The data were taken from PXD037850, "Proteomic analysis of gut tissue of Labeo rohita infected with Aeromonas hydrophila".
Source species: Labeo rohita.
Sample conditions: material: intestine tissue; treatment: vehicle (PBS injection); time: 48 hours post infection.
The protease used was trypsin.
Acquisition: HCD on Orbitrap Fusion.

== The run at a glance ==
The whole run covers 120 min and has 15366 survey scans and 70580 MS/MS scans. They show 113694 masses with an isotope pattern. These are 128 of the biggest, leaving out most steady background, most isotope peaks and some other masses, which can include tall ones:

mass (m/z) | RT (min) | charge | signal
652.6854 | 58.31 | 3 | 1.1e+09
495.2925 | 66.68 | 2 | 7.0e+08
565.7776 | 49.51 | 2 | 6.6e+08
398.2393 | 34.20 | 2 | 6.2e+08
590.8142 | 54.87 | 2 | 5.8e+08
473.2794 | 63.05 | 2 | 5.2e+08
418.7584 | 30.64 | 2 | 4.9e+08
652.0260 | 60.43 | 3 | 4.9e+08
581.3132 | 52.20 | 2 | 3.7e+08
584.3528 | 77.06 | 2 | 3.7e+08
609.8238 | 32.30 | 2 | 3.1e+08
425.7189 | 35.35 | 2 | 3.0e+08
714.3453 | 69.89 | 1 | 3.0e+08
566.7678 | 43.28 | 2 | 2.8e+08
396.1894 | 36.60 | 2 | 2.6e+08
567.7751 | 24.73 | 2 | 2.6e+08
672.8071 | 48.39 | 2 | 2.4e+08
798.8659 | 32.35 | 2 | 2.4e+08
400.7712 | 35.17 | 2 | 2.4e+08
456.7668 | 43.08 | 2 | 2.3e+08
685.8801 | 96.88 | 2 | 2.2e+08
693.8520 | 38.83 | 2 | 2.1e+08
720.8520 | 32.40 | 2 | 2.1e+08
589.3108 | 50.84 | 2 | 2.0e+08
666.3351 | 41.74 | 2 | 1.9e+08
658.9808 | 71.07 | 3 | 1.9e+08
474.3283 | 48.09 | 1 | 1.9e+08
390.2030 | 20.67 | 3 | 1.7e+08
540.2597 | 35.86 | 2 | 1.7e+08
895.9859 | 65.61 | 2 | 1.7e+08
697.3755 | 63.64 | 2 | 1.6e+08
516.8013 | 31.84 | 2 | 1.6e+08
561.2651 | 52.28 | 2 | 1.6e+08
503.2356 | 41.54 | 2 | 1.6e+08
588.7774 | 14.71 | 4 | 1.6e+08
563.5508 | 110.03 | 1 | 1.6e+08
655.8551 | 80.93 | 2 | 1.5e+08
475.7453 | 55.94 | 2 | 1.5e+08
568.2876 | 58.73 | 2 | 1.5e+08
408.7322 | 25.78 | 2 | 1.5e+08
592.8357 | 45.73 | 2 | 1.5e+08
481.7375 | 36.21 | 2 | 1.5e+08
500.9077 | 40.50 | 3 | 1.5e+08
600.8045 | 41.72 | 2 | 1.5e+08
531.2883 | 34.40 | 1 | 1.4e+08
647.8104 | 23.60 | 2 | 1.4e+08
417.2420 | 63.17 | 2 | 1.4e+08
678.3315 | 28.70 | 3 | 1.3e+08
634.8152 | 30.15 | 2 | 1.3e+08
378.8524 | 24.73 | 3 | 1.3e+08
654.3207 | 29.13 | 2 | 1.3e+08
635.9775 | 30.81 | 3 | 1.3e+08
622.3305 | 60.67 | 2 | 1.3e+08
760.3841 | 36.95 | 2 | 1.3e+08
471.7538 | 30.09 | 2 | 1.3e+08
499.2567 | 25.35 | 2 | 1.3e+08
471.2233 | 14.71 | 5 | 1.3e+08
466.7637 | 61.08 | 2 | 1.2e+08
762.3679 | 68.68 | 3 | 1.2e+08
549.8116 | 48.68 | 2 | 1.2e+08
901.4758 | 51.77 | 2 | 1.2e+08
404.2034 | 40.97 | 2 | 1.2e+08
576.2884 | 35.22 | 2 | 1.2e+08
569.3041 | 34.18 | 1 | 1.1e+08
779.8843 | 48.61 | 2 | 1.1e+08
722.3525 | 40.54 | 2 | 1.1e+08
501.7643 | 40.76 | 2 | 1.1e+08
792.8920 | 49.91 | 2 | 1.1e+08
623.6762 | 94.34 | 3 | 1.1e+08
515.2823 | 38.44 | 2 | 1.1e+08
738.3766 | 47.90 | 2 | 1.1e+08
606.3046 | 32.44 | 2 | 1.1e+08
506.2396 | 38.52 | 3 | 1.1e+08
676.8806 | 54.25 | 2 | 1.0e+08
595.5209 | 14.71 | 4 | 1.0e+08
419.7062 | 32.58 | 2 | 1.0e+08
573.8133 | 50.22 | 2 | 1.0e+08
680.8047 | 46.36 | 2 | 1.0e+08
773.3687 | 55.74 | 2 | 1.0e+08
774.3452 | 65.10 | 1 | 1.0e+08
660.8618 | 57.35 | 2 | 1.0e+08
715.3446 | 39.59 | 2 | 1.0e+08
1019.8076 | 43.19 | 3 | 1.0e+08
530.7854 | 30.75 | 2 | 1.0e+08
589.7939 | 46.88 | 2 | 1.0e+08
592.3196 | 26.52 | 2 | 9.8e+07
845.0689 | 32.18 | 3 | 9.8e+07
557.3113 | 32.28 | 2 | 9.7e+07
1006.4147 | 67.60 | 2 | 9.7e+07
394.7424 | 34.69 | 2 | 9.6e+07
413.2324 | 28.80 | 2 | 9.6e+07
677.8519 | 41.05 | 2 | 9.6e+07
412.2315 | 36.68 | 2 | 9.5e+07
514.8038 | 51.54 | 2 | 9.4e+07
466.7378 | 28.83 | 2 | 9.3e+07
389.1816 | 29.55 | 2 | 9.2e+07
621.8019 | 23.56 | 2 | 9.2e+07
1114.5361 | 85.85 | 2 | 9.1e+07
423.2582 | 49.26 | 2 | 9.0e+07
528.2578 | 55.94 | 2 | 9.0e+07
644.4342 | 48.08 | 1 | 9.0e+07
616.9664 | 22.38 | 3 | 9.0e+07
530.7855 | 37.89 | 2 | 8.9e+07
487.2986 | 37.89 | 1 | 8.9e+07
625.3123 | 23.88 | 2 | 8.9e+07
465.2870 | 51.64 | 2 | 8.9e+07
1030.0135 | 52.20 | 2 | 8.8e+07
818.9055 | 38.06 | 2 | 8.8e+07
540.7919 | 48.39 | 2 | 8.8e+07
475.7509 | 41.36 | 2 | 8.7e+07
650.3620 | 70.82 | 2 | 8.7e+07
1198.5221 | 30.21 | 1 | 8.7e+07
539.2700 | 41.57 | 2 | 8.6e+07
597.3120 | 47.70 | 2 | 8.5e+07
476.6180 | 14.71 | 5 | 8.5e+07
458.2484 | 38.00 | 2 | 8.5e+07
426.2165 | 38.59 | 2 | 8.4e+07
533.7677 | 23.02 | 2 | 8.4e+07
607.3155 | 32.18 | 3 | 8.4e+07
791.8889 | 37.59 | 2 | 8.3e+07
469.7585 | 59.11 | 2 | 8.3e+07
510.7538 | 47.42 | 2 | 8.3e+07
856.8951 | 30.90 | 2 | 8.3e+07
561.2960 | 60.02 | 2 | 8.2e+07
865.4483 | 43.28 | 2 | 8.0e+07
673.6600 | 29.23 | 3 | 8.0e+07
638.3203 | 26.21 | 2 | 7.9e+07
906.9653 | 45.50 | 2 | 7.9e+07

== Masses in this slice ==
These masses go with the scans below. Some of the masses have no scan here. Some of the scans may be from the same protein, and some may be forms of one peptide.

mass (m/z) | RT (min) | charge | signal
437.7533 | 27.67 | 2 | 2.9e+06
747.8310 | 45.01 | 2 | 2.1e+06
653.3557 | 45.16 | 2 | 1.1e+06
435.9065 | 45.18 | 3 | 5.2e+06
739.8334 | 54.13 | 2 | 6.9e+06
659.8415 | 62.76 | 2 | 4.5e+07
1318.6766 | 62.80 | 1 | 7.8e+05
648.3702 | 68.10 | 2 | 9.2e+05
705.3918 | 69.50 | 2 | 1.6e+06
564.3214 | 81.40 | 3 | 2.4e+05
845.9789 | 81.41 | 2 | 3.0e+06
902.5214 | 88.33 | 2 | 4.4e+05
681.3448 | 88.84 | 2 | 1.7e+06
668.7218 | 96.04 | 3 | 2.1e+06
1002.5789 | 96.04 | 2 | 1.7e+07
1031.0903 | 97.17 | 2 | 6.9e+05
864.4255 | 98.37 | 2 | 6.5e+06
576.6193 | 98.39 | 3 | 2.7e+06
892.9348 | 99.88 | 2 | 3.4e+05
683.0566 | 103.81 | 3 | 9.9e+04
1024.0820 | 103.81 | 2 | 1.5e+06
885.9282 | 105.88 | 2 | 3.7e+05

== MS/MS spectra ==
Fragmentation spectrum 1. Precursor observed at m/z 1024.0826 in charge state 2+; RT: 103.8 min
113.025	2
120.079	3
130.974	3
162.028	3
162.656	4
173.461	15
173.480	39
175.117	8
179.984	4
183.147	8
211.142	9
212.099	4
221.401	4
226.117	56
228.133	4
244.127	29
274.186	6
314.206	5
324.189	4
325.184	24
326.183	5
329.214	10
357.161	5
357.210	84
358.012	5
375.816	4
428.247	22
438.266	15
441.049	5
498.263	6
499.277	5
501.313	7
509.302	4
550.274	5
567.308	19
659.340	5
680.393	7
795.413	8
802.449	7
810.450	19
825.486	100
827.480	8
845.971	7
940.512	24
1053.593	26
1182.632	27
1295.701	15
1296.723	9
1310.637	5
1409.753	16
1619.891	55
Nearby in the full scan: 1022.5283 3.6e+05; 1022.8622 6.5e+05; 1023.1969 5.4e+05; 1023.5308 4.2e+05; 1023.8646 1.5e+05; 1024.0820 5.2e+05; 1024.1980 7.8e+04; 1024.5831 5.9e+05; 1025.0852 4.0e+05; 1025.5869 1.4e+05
Peptide: (carb)-SLLAPLNLEIDPNIQVVR [90%]
From: Keratin, type II cytoskeletal 8 (H4Q32_015947, A0ABQ8LGT7) (or a close relative)
Ion assignments: 825.486 y7, 357.210 b3, 226.117 b2-H2O, 1619.891 y14, 244.127 b2, 1182.632 y10, 1053.593 y9, 940.512 y8, 325.184 internal-PLN, 428.247 b4, 810.450 y14^2+, 567.308 internal-PLNLE, 1409.753 y12, 438.266 internal-PLNL, 329.214 a3, 211.142 internal-PL, 175.117 y1, 183.147 internal-PL-CO, 501.313 y4, 845.971 y15^2+, 680.393 internal-PLNLEI, 274.186 y2, 228.133 internal-LN, 212.099 internal-PN

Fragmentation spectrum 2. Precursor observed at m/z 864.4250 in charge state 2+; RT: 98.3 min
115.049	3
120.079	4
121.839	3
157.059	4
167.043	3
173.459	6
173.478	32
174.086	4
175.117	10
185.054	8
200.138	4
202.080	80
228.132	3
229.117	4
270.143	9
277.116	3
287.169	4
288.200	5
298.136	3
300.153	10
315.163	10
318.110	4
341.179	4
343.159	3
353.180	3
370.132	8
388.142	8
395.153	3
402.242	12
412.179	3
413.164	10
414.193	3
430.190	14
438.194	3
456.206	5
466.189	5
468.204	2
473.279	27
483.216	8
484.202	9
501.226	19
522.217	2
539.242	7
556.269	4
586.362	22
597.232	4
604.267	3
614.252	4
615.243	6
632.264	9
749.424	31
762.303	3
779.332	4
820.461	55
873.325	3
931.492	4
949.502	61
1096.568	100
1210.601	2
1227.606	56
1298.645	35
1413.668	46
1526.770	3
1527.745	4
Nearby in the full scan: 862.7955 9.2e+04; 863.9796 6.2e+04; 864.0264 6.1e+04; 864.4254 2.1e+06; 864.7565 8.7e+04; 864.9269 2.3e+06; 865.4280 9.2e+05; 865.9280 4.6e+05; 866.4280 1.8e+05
Peptide: SNIDAMFEAYIANLR [99%]
From: Keratin, type II cytoskeletal 8 (H4Q32_015947, A0ABQ8LGT7) (or a close relative)
Ion assignments: 1096.568 y9, 202.080 b2, 949.502 y8, 1227.606 y10, 820.461 y7, 1413.668 y12, 1298.645 y11, 749.424 y6, 473.279 y4, 586.362 y5, 501.226 b5, 430.190 b4, 402.242 y3, 315.163 b3, 175.117 y1, 300.153 internal-IDA, 413.164 b4-NH3, 484.202 b5-NH3, 632.264 b6, 483.216 b5-H2O, 185.054 b2-NH3, 615.243 b6-NH3, 288.200 y2, 318.110 internal-DAM, 779.332 b7, 931.492 y8-H2O, 614.252 b6-H2O, 200.138 internal-NI-CO, 229.117 internal-ID, 174.086 a2, 120.079 immonium F, 287.169 a3, 343.159 internal-NID, 412.179 b4-H2O, 762.303 b7-NH3, 298.136 b3-NH3, 228.132 internal-NI, 604.267 a6, 414.193 internal-NIDA, 277.116 internal-FE

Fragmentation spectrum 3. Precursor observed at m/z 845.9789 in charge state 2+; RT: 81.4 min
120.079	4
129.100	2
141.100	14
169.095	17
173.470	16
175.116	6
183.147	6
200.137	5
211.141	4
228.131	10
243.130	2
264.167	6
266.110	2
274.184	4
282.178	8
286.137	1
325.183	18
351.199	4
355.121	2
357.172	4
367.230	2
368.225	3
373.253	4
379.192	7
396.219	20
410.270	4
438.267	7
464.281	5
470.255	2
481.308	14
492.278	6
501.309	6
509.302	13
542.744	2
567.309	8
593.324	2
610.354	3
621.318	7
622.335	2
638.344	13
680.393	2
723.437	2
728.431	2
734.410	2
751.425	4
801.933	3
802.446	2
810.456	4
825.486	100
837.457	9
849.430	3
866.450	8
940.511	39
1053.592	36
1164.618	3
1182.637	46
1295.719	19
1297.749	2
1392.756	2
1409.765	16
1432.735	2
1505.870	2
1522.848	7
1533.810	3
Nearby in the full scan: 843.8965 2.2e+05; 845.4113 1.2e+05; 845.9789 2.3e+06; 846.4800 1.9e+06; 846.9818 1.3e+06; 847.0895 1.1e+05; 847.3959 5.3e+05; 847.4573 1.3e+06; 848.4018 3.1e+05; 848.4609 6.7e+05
Against scan 1, the neutral mass is about 356.21 Da lighter. The peaks in common include scan 1's y2, y4, y7, y8, y9, y10, y12 and y14^2+.
Peptide: APLNLEIDPNIQVVR [99%]
From: Keratin, type II cytoskeletal 8 (H4Q32_015947, A0ABQ8LGT7) (or a close relative)
Ion assignments: 825.486 y7, 1182.637 y10, 940.511 y8, 1053.592 y9, 396.219 b4, 1295.719 y11, 325.183 internal-PLN, 169.095 b2, 1409.765 y12, 481.308 a5, 141.100 a2, 509.302 b5, 638.344 b6, 228.131 internal-LN, 837.457 precursor-NH3^2+, 567.309 internal-PLNLE, 866.450 b8, 282.178 b3, 1522.848 y13, 379.192 b4-NH3, 438.267 internal-PLNL, 621.318 b6-NH3, 492.278 b5-NH3, 175.116 y1, 501.309 y4, 264.167 b3-H2O, 183.147 internal-PL-CO, 200.137 internal-LN-CO, 373.253 y3, 357.172 internal-NLE, 810.456 y14^2+, 751.425 b7, 211.141 internal-PL, 274.184 y2, 849.430 b8-NH3, 1164.618 y10-H2O, 801.933 y14-NH3^2+, 368.225 a4, 680.393 internal-PLNLEI, 723.437 a7, 734.410 b7-NH3, 728.431 y6, 243.130 internal-LE, 470.255 internal-LNLE

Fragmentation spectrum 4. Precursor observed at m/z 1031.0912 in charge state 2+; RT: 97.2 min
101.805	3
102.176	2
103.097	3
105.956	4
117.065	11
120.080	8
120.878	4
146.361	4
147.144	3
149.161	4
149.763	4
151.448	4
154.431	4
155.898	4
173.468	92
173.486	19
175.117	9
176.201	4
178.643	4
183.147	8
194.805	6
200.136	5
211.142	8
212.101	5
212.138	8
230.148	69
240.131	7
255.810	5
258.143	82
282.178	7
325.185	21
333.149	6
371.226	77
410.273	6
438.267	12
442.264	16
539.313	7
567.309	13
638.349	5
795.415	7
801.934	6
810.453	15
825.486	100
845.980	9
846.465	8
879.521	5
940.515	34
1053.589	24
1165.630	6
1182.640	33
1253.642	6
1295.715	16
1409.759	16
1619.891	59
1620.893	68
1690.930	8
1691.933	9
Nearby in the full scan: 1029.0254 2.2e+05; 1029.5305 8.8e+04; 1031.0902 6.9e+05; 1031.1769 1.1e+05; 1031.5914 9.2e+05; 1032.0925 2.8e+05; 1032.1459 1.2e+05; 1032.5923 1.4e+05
Relative to scan 1, the neutral mass is about 14.02 Da heavier. The peaks in common include scan 1's y7, y8, y9, y10, y12, y14, y14^2+ and y15^2+. Moved by the same mass: that scan's b2 to 258.143, b3 to 371.226, b4 to 442.264.
Peptide: (cam)-SLLAPLNLEIDPNIQVVR [70%]
From: Keratin, type II cytoskeletal 8 (H4Q32_015947, A0ABQ8LGT7) (or a close relative), if the peptide is right
Ion assignments: 825.486 y7, 258.143 b2, 371.226 b3, 230.148 a2, 1620.893 y14 iso1, 1619.891 y14, 940.515 y8, 1182.640 y10, 1053.589 y9, 325.185 internal-PLN, 1295.715 y11, 442.264 b4, 1409.759 y12, 810.453 y14^2+, 567.309 internal-PLNLE, 438.267 internal-PLNL, 117.065 a1, 175.117 y1, 1691.933 y15 iso1, 845.980 y15^2+, 183.147 internal-PL-CO, 211.142 internal-PL, 1690.930 y15, 282.178 internal-LAP, 240.131 b2-H2O, 539.313 b5, 801.934 y14-NH3^2+, 879.521 b8, 212.101 internal-PN

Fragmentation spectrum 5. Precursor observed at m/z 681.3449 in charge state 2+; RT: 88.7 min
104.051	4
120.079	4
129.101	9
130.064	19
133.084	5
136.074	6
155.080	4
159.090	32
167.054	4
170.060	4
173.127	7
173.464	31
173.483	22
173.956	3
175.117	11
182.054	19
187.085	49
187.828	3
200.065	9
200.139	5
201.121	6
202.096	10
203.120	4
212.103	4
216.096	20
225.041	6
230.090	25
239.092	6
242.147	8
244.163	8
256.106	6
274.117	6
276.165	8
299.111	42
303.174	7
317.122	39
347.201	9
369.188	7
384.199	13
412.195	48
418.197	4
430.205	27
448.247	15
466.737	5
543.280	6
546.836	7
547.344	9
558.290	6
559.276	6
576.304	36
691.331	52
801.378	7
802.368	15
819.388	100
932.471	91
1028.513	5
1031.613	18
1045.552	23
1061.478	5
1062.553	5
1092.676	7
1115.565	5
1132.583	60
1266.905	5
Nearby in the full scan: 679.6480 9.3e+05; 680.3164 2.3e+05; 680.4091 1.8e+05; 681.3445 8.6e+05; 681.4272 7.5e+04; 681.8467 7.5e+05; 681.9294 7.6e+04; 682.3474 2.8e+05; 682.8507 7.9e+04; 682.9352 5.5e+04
Peptide: (carb)-WSLLQDQTATR [90%]
From: Keratin, type II cytoskeletal 8 (H4Q32_015947, A0ABQ8LGT7) (or a close relative)
Ion assignments: 819.388 y7, 932.471 y8, 1132.583 y10, 691.331 y6, 412.195 b3-H2O, 299.111 b2-H2O, 317.122 b2, 576.304 y5, 159.090 immonium W, 430.205 b3, 230.090 b1, 1045.552 y9, 802.368 y7-NH3, 448.247 y4, 175.117 y1, 202.096 a1, 347.201 y3, 276.165 y2, 242.147 internal-LQ, 801.378 y7-H2O, 173.127 internal-SL-CO, 201.121 internal-SL, 559.276 y5-NH3, 558.290 y5-H2O, 1115.565 y10-NH3, 466.737 y8^2+

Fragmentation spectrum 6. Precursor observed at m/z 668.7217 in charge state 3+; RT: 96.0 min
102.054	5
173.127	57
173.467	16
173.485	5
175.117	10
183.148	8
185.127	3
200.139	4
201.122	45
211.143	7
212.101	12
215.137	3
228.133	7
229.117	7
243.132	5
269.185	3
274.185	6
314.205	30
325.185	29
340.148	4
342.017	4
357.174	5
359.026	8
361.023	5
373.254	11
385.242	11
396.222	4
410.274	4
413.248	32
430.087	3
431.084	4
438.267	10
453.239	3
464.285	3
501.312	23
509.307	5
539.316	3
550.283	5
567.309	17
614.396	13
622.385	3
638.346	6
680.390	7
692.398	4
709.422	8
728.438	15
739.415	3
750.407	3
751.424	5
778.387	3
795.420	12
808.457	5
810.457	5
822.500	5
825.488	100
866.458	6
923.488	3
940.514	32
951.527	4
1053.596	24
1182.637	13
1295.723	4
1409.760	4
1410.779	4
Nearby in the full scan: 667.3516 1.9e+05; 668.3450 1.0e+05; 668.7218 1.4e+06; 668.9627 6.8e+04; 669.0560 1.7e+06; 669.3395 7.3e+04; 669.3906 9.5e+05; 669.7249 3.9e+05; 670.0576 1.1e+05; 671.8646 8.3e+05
Against scan 1, this peptide measures about 43.01 Da lighter. The peaks in common include that scan's y2, y4, y7, y8, y9, y10, y12 and y14^2+. Moved by the same mass: scan 1's b2 to 201.122, b3 to 314.205, b4 to 385.242.
Peptide: SLLAPLNLEIDPNIQVVR [99%]
From: Keratin, type II cytoskeletal 8 (H4Q32_015947, A0ABQ8LGT7) (or a close relative)
Ion assignments: 825.488 y7, 173.127 a2, 201.122 b2, 413.248 y7^2+, 940.514 y8, 314.205 b3, 325.185 internal-PLN, 1053.596 y9, 501.312 y4, 567.309 internal-PLNLE, 728.438 y6, 1182.637 y10, 614.396 y5, 212.101 internal-PN, 373.254 y3, 385.242 b4, 438.267 internal-PLNL, 175.117 y1, 709.422 b7, 183.148 internal-PL-CO, 211.143 internal-PL, 680.390 internal-PLNLEI, 229.117 internal-ID, 228.133 internal-LN, 274.185 y2, 808.457 y7-NH3, 102.054 immonium E, 243.132 internal-LE, 357.174 internal-NLE, 810.457 y14^2+, 822.500 b8, 1295.723 y11, 396.222 internal-APLN, 200.139 internal-LN-CO, 1409.760 y12, 692.398 b7-NH3, 453.239 internal-PNIQ, 464.285 b5-H2O, 185.127 internal-LA, 923.488 y8-NH3, 215.137 internal-LE-CO

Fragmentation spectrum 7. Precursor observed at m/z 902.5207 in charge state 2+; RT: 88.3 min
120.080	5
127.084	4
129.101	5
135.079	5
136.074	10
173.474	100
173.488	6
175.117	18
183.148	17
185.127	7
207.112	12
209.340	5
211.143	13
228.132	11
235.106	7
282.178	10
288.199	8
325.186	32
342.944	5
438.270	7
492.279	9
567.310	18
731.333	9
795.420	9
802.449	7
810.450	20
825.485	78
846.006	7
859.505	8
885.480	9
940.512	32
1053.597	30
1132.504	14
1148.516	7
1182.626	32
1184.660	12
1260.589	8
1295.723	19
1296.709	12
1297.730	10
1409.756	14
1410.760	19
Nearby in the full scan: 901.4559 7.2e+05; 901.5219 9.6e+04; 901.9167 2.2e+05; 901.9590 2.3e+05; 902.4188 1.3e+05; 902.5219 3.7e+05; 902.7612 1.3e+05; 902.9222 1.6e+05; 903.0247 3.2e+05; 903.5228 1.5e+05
Against scan 3, the neutral mass is about 113.08 Da heavier. The peaks in common include scan 3's y1, y7, y8, y9, y10, y11, y12 and y14^2+. Moved by the same mass: scan 3's b2 to 282.178 (b3 here).
Peptide: LAPLNLEIDPNIQVVR [99%]
From: Keratin, type II cytoskeletal 8 (H4Q32_015947, A0ABQ8LGT7) (or a close relative)
Ion assignments: 825.485 y7, 1182.626 y10, 940.512 y8, 325.186 internal-PLN, 1053.597 y9, 810.450 y14^2+, 1295.723 y11, 1410.760 y12 iso1, 567.310 internal-PLNLE, 175.117 y1, 183.148 internal-PL-CO, 1409.756 y12, 211.143 internal-PL, 228.132 internal-LN, 282.178 b3, 492.279 b5-NH3, 438.270 internal-PLNL, 185.127 b2

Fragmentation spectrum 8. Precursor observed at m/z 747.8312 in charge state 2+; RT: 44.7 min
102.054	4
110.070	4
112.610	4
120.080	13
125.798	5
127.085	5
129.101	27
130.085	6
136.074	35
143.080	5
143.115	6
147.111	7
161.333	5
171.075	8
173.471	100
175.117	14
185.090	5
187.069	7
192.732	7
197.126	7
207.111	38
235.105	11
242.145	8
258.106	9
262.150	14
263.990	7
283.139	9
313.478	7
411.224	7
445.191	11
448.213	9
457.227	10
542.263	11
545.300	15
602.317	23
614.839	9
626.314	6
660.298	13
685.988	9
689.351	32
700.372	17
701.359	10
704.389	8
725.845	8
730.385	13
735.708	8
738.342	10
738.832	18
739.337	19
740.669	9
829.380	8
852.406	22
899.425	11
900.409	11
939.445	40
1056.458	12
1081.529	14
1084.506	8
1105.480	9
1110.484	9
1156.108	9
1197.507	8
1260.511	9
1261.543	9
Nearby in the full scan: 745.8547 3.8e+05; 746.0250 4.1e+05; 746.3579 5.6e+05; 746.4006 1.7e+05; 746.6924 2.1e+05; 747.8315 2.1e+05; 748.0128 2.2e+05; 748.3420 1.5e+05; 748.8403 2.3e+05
Peptide: SFSSM(ox)SYSGPSVSR [99%]
From: Keratin, type II cytoskeletal 8 (H4Q32_015947, A0ABQ8LGT7) (or a close relative)
Ion assignments: 939.445 y9, 207.111 a2, 136.074 immonium Y, 689.351 y7, 602.317 y6, 852.406 y8, 545.300 y5, 262.150 y2, 175.117 y1, 120.080 immonium F, 235.105 b2

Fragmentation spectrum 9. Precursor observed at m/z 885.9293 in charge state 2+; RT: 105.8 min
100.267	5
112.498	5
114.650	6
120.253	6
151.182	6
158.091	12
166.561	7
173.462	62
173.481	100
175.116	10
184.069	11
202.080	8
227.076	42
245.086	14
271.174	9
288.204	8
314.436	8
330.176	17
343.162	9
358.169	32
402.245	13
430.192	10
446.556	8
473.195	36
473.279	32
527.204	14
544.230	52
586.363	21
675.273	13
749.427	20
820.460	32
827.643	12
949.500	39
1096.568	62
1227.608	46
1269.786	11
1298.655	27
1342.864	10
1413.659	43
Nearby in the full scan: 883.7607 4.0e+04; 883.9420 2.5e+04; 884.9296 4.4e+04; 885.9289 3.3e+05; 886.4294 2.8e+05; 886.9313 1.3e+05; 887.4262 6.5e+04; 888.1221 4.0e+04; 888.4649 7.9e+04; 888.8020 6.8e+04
Compared with scan 2, this peptide measures about 43.01 Da heavier. The peaks in common include scan 2's y5, y6, y7, y8, y9, y10, y11 and y12. Moved by the same mass: scan 2's b2 to 245.086, b3 to 358.169, b4 to 473.195, b5 to 544.230, b6 to 675.273.
Peptide: (carb)-SNIDAMFEAYIANLR [90%]
From: Keratin, type II cytoskeletal 8 (H4Q32_015947, A0ABQ8LGT7) (or a close relative)
Ion assignments: 1096.568 y9, 544.230 b5, 1227.608 y10, 1413.659 y12, 227.076 b2-H2O, 949.500 y8, 473.195 b4, 820.460 y7, 473.279 y4, 358.169 b3, 1298.655 y11, 586.363 y5, 749.427 y6, 330.176 a3, 245.086 b2, 527.204 b5-NH3, 402.245 y3, 675.273 b6, 158.091 y1-NH3, 175.116 y1, 271.174 y2-NH3, 288.204 y2

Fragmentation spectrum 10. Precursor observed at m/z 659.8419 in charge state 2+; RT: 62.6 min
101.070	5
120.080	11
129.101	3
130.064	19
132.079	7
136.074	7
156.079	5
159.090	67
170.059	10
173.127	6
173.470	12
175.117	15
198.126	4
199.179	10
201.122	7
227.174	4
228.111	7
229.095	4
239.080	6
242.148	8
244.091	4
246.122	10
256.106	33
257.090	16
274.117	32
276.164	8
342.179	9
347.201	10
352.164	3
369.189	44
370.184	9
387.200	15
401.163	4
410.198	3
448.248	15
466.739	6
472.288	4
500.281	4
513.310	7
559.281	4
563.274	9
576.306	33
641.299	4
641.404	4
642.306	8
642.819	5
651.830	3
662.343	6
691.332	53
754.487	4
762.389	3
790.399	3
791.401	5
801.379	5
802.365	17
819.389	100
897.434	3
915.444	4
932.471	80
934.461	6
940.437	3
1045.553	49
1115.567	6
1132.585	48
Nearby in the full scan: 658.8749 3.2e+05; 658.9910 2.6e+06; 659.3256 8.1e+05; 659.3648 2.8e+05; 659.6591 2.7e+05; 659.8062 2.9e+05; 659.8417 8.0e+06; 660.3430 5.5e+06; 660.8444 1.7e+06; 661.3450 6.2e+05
Against scan 5, this peptide measures about 43.01 Da lighter. Shared peaks include that scan's y4, y5, y6, y7, y8, y8^2+, y9 and y10. Shifted by that mass: that scan's b2 to 274.117, b3 to 387.200.
Peptide: WSLLQDQTATR [99%]
From: Keratin, type II cytoskeletal 8 (H4Q32_015947, A0ABQ8LGT7) (or a close relative)
Ion assignments: 819.389 y7, 932.471 y8, 159.090 immonium W, 691.332 y6, 1045.553 y9, 1132.585 y10, 369.189 b3-H2O, 576.306 y5, 256.106 b2-H2O, 274.117 b2, 802.365 y7-NH3, 175.117 y1, 448.248 y4, 387.200 b3, 199.179 internal-LL-CO, 246.122 a2, 347.201 y3, 242.148 internal-LQ, 276.164 y2, 201.122 internal-SL, 466.739 y8^2+, 173.127 internal-SL-CO, 1115.567 y10-NH3, 801.379 y7-H2O, 101.070 immonium Q, 500.281 b4, 227.174 internal-LL, 472.288 a4, 915.444 y8-NH3, 559.281 y5-NH3, 244.091 internal-QD, 410.198 y7^2+
Probably co-isolated: FGGEHIPNSPFQVTATDR, charge 3, m/z 658.32; its peaks: 563.274 y5, 641.299 b6, 662.343 y6, 790.399 y7

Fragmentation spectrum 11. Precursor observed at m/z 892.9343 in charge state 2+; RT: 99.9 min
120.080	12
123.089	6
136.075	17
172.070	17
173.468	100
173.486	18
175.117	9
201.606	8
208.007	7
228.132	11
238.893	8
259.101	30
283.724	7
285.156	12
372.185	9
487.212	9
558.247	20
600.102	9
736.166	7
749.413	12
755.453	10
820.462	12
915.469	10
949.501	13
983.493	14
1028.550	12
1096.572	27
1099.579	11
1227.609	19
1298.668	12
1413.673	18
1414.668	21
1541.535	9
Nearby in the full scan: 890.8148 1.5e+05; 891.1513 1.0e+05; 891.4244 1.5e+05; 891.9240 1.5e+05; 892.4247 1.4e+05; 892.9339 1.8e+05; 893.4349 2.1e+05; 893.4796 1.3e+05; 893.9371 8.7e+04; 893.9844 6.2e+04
Against scan 2, the neutral mass is about 57.02 Da heavier. The peaks in common include scan 2's y1, y7, y8, y9, y10 and y12. Shifted by that mass: scan 2's b2 to 259.101, b3 to 372.185, b4 to 487.212, b5 to 558.247.
Peptide: (cam)-SNIDAMFEAYIANLR [70%]
From: Keratin, type II cytoskeletal 8 (H4Q32_015947, A0ABQ8LGT7) (or a close relative), if the peptide is right
Ion assignments: 259.101 b2, 1096.572 y9, 1414.668 y12 iso1, 558.247 b5, 1227.609 y10, 1413.673 y12, 136.075 immonium Y, 949.501 y8, 820.462 y7, 120.080 immonium F, 228.132 internal-NI, 372.185 b3, 175.117 y1, 487.212 b4

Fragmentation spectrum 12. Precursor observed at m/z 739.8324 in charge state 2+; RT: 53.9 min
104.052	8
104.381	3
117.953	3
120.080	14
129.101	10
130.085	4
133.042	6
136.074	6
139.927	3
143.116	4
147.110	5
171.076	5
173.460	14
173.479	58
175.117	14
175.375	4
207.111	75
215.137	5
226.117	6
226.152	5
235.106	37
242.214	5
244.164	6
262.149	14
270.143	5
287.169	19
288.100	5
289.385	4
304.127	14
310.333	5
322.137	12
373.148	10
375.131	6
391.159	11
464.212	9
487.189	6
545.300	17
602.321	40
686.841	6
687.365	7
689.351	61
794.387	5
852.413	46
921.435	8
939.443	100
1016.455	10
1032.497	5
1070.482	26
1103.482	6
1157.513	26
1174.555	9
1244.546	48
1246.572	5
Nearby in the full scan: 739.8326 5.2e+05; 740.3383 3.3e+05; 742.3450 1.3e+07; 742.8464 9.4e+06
Compared with scan 8, this peptide measures about 16.00 Da lighter. Shared peaks include scan 8's b2, y1, y2, y5, y6, y7, y8 and y9.
Peptide: SFSSMSYSGPSVSR [99%]
From: Keratin, type II cytoskeletal 8 (H4Q32_015947, A0ABQ8LGT7) (or a close relative)
Ion assignments: 939.443 y9, 207.111 a2, 689.351 y7, 1244.546 y12, 852.413 y8, 602.321 y6, 235.106 b2, 1070.482 y10, 1157.513 y11, 545.300 y5, 175.117 y1, 262.149 y2, 304.127 b3-H2O, 120.080 immonium F, 322.137 b3, 391.159 b4-H2O, 104.052 immonium M, 921.435 y9-H2O, 136.074 immonium Y

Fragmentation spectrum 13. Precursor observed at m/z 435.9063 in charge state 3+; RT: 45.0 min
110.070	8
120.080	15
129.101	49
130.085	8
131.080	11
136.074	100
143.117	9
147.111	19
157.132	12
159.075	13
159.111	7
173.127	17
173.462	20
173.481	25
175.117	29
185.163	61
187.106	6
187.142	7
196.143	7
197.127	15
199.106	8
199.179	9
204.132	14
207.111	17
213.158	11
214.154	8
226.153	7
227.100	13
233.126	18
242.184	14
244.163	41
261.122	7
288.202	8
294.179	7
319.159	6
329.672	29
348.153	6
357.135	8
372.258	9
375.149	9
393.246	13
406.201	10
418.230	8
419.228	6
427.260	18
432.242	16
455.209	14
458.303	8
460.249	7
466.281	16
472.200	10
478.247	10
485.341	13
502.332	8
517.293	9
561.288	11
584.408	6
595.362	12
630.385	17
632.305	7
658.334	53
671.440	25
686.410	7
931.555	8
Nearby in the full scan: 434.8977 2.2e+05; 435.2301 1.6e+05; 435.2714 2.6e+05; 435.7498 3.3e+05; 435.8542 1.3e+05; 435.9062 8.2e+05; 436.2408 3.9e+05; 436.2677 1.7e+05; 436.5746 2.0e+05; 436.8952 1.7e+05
Peptide: TGTDPYSVLKPK [99%]
From: Cytochrome c oxidase subunit 5B, mitochondrial (ROHU_022180, A0A498MS99)
Ion assignments: 136.074 immonium Y, 129.101 y1-H2O, 244.163 y2, 671.440 y6, 147.111 y1, 466.281 y8^2+, 159.075 b2, 485.341 y4, 131.080 a2, 472.200 b5, 375.149 b4, 372.258 y3, 931.555 y8, 357.135 b4-H2O, 130.085 y1-NH3, 226.153 y2-H2O, 584.408 y5, 348.153 internal-PYS

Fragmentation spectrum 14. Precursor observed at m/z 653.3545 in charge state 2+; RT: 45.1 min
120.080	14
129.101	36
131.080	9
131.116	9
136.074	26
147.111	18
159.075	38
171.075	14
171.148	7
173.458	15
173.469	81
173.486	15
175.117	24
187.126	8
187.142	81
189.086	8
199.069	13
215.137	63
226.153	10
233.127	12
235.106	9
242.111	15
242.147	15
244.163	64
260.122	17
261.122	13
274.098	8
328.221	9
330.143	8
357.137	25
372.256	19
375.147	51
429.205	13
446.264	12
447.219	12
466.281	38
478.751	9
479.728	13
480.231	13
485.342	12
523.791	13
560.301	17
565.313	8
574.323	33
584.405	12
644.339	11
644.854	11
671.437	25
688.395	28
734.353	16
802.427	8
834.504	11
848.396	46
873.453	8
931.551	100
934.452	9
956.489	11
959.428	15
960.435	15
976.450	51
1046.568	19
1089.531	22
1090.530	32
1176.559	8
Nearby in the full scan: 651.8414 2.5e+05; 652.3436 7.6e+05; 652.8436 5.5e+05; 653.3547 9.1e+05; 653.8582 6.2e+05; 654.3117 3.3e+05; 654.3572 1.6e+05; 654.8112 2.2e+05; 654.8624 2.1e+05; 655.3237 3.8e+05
The same neutral mass as scan 13, in a different charge state and at about the same time. Shared peaks include that scan's y1, y2, y3, y4, y5, y6, y8 and y8^2+.
Peptide: TGTDPYSVLKPK [99%]
From: Cytochrome c oxidase subunit 5B, mitochondrial (ROHU_022180, A0A498MS99)
Ion assignments: 931.551 y8, 244.163 y2, 375.147 b4, 159.075 b2, 466.281 y8^2+, 129.101 y1-H2O, 574.323 y10^2+, 688.395 internal-PYSVLK, 136.074 immonium Y, 357.137 b4-H2O, 671.437 y6, 1046.568 y9, 372.256 y3, 147.111 y1, 260.122 b3, 560.301 internal-PYSVL, 242.111 b3-H2O, 261.122 internal-PY, 523.791 y9^2+, 485.342 y4, 233.127 internal-PY-CO, 584.405 y5, 447.219 internal-PYSV, 834.504 y7, 644.339 precursor-H2O^2+, 226.153 y2-H2O, 934.452 b9, 131.080 a2, 565.313 y10-H2O^2+
Probably co-isolated: TLIQNC(cam)GASAIR, charge 2, m/z 652.34; its peaks: 175.117 y1, 215.137 b2, 328.221 b3, 446.264 y4, 734.353 y7, 848.396 y8, 976.450 y9, 1089.531 y10

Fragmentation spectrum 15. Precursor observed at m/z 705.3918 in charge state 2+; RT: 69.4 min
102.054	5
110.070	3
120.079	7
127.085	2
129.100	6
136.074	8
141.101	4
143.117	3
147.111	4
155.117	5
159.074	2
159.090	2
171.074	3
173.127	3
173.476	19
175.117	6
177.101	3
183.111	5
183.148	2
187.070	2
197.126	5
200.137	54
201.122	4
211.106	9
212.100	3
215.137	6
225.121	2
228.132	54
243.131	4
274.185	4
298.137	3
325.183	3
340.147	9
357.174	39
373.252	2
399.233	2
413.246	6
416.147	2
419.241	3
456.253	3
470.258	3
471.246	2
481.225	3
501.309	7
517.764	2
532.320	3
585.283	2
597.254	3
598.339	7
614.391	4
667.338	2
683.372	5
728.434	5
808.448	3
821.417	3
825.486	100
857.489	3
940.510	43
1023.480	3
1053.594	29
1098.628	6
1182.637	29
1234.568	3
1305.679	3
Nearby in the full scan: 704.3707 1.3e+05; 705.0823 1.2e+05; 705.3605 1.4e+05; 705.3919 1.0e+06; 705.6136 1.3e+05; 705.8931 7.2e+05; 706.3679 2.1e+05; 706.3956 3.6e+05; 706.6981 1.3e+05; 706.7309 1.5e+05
Relative to scan 3, this peptide measures about 281.17 Da lighter. Shared peaks include that scan's y2, y3, y4, y6, y7, y8, y9 and y10. Shifted by that mass: that scan's b5 to 228.132 (b2 here), b6 to 357.174 (b3 here), b7 to 470.258 (b4 here), b8 to 585.283 (b5 here).
Peptide: NLEIDPNIQVVR [99%]
From: Keratin, type II cytoskeletal 8 (H4Q32_015947, A0ABQ8LGT7) (or a close relative)
Ion assignments: 825.486 y7, 228.132 b2, 200.137 a2, 940.510 y8, 357.174 b3, 1053.594 y9, 1182.637 y10, 340.147 b3-NH3, 211.106 b2-NH3, 501.309 y4, 413.246 y7^2+, 175.117 y1, 215.137 internal-LE-CO, 102.054 immonium E, 728.434 y6, 243.131 internal-LE, 614.391 y5, 274.185 y2, 212.100 internal-PN, 470.258 b4, 325.183 internal-PNI, 373.252 y3, 585.283 b5, 225.121 internal-LE-H2O

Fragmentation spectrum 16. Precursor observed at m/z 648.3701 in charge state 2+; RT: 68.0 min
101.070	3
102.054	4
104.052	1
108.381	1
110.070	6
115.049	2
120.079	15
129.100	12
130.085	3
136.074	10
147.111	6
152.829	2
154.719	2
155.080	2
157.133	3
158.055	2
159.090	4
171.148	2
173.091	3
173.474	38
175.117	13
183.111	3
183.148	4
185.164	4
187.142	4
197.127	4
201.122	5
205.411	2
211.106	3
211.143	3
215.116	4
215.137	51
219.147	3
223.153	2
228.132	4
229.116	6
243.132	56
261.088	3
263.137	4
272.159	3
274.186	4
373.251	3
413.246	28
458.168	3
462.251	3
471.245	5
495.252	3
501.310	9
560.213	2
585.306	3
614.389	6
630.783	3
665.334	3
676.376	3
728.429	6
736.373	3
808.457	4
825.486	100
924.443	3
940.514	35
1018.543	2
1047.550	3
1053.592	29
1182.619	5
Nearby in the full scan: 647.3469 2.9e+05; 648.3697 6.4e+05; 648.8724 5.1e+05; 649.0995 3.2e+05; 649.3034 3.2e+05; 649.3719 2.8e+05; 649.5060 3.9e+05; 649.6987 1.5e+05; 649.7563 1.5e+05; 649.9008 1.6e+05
Relative to scan 15, the neutral mass is about 114.04 Da lighter. Shared peaks include that scan's y3, y4, y5, y6, y7, y7^2+, y8 and y9. Shifted by that mass: scan 15's b3 to 243.132 (b2 here), b5 to 471.245 (b4 here).
Peptide: LEIDPNIQVVR [99%]
From: Keratin, type II cytoskeletal 8 (H4Q32_015947, A0ABQ8LGT7) (or a close relative)
Ion assignments: 825.486 y7, 243.132 b2, 215.137 a2, 940.514 y8, 1053.592 y9, 413.246 y7^2+, 175.117 y1, 501.310 y4, 728.429 y6, 229.116 internal-ID, 614.389 y5, 201.122 internal-ID-CO, 471.245 b4, 274.186 y2, 102.054 immonium E, 228.132 internal-NI, 808.457 y7-NH3, 101.070 immonium Q, 373.251 y3, 462.251 y8-NH3^2+

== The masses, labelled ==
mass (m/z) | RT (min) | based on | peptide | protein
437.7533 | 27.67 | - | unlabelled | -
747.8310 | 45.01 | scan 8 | SFSSM(ox)SYSGPSVSR | Keratin, type II cytoskeletal 8 (A0ABQ8LGT7) (or a close relative)
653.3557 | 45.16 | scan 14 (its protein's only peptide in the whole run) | TGTDPYSVLKPK | Cytochrome c oxidase subunit 5B, mitochondrial (A0A498MS99) (rests on one peptide)
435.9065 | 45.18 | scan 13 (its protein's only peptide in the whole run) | TGTDPYSVLKPK | Cytochrome c oxidase subunit 5B, mitochondrial (A0A498MS99) (rests on one peptide)
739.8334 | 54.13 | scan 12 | SFSSMSYSGPSVSR | Keratin, type II cytoskeletal 8 (A0ABQ8LGT7) (or a close relative)
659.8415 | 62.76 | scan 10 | WSLLQDQTATR | Keratin, type II cytoskeletal 8 (A0ABQ8LGT7) (or a close relative)
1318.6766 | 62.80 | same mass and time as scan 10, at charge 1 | WSLLQDQTATR | Keratin, type II cytoskeletal 8 (A0ABQ8LGT7) (or a close relative)
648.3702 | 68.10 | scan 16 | LEIDPNIQVVR | Keratin, type II cytoskeletal 8 (A0ABQ8LGT7) (or a close relative)
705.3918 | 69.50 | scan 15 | NLEIDPNIQVVR | Keratin, type II cytoskeletal 8 (A0ABQ8LGT7) (or a close relative)
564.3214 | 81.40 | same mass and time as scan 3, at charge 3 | APLNLEIDPNIQVVR | Keratin, type II cytoskeletal 8 (A0ABQ8LGT7) (or a close relative)
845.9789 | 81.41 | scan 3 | APLNLEIDPNIQVVR | Keratin, type II cytoskeletal 8 (A0ABQ8LGT7) (or a close relative)
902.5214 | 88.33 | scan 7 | LAPLNLEIDPNIQVVR | Keratin, type II cytoskeletal 8 (A0ABQ8LGT7) (or a close relative)
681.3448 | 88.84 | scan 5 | (carb)-WSLLQDQTATR | Keratin, type II cytoskeletal 8 (A0ABQ8LGT7) (or a close relative)
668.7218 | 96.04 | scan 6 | SLLAPLNLEIDPNIQVVR | Keratin, type II cytoskeletal 8 (A0ABQ8LGT7) (or a close relative)
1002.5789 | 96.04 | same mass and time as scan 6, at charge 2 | SLLAPLNLEIDPNIQVVR | Keratin, type II cytoskeletal 8 (A0ABQ8LGT7) (or a close relative)
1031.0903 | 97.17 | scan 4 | (cam)-SLLAPLNLEIDPNIQVVR (uncertain) | Keratin, type II cytoskeletal 8 (A0ABQ8LGT7) (or a close relative), if the peptide is right
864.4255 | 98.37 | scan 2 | SNIDAMFEAYIANLR | Keratin, type II cytoskeletal 8 (A0ABQ8LGT7) (or a close relative)
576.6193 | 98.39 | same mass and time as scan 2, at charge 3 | SNIDAMFEAYIANLR | Keratin, type II cytoskeletal 8 (A0ABQ8LGT7) (or a close relative)
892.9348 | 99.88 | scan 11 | (cam)-SNIDAMFEAYIANLR (uncertain) | Keratin, type II cytoskeletal 8 (A0ABQ8LGT7) (or a close relative), if the peptide is right
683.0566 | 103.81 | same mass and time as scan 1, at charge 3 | (carb)-SLLAPLNLEIDPNIQVVR | Keratin, type II cytoskeletal 8 (A0ABQ8LGT7) (or a close relative)
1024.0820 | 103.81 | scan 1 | (carb)-SLLAPLNLEIDPNIQVVR | Keratin, type II cytoskeletal 8 (A0ABQ8LGT7) (or a close relative)
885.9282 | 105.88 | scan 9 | (carb)-SNIDAMFEAYIANLR | Keratin, type II cytoskeletal 8 (A0ABQ8LGT7) (or a close relative)

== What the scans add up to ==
- Scans 1, 2, 3, 5, 6, 7, 8, 9, 10, 12, 15 and 16: 8 peptides of Keratin, type II cytoskeletal 8 (H4Q32_015947, A0ABQ8LGT7). These scans cover residues 79-92, 150-167 and 202-227 of its 587 residues. Scans 4 and 11 may belong here too.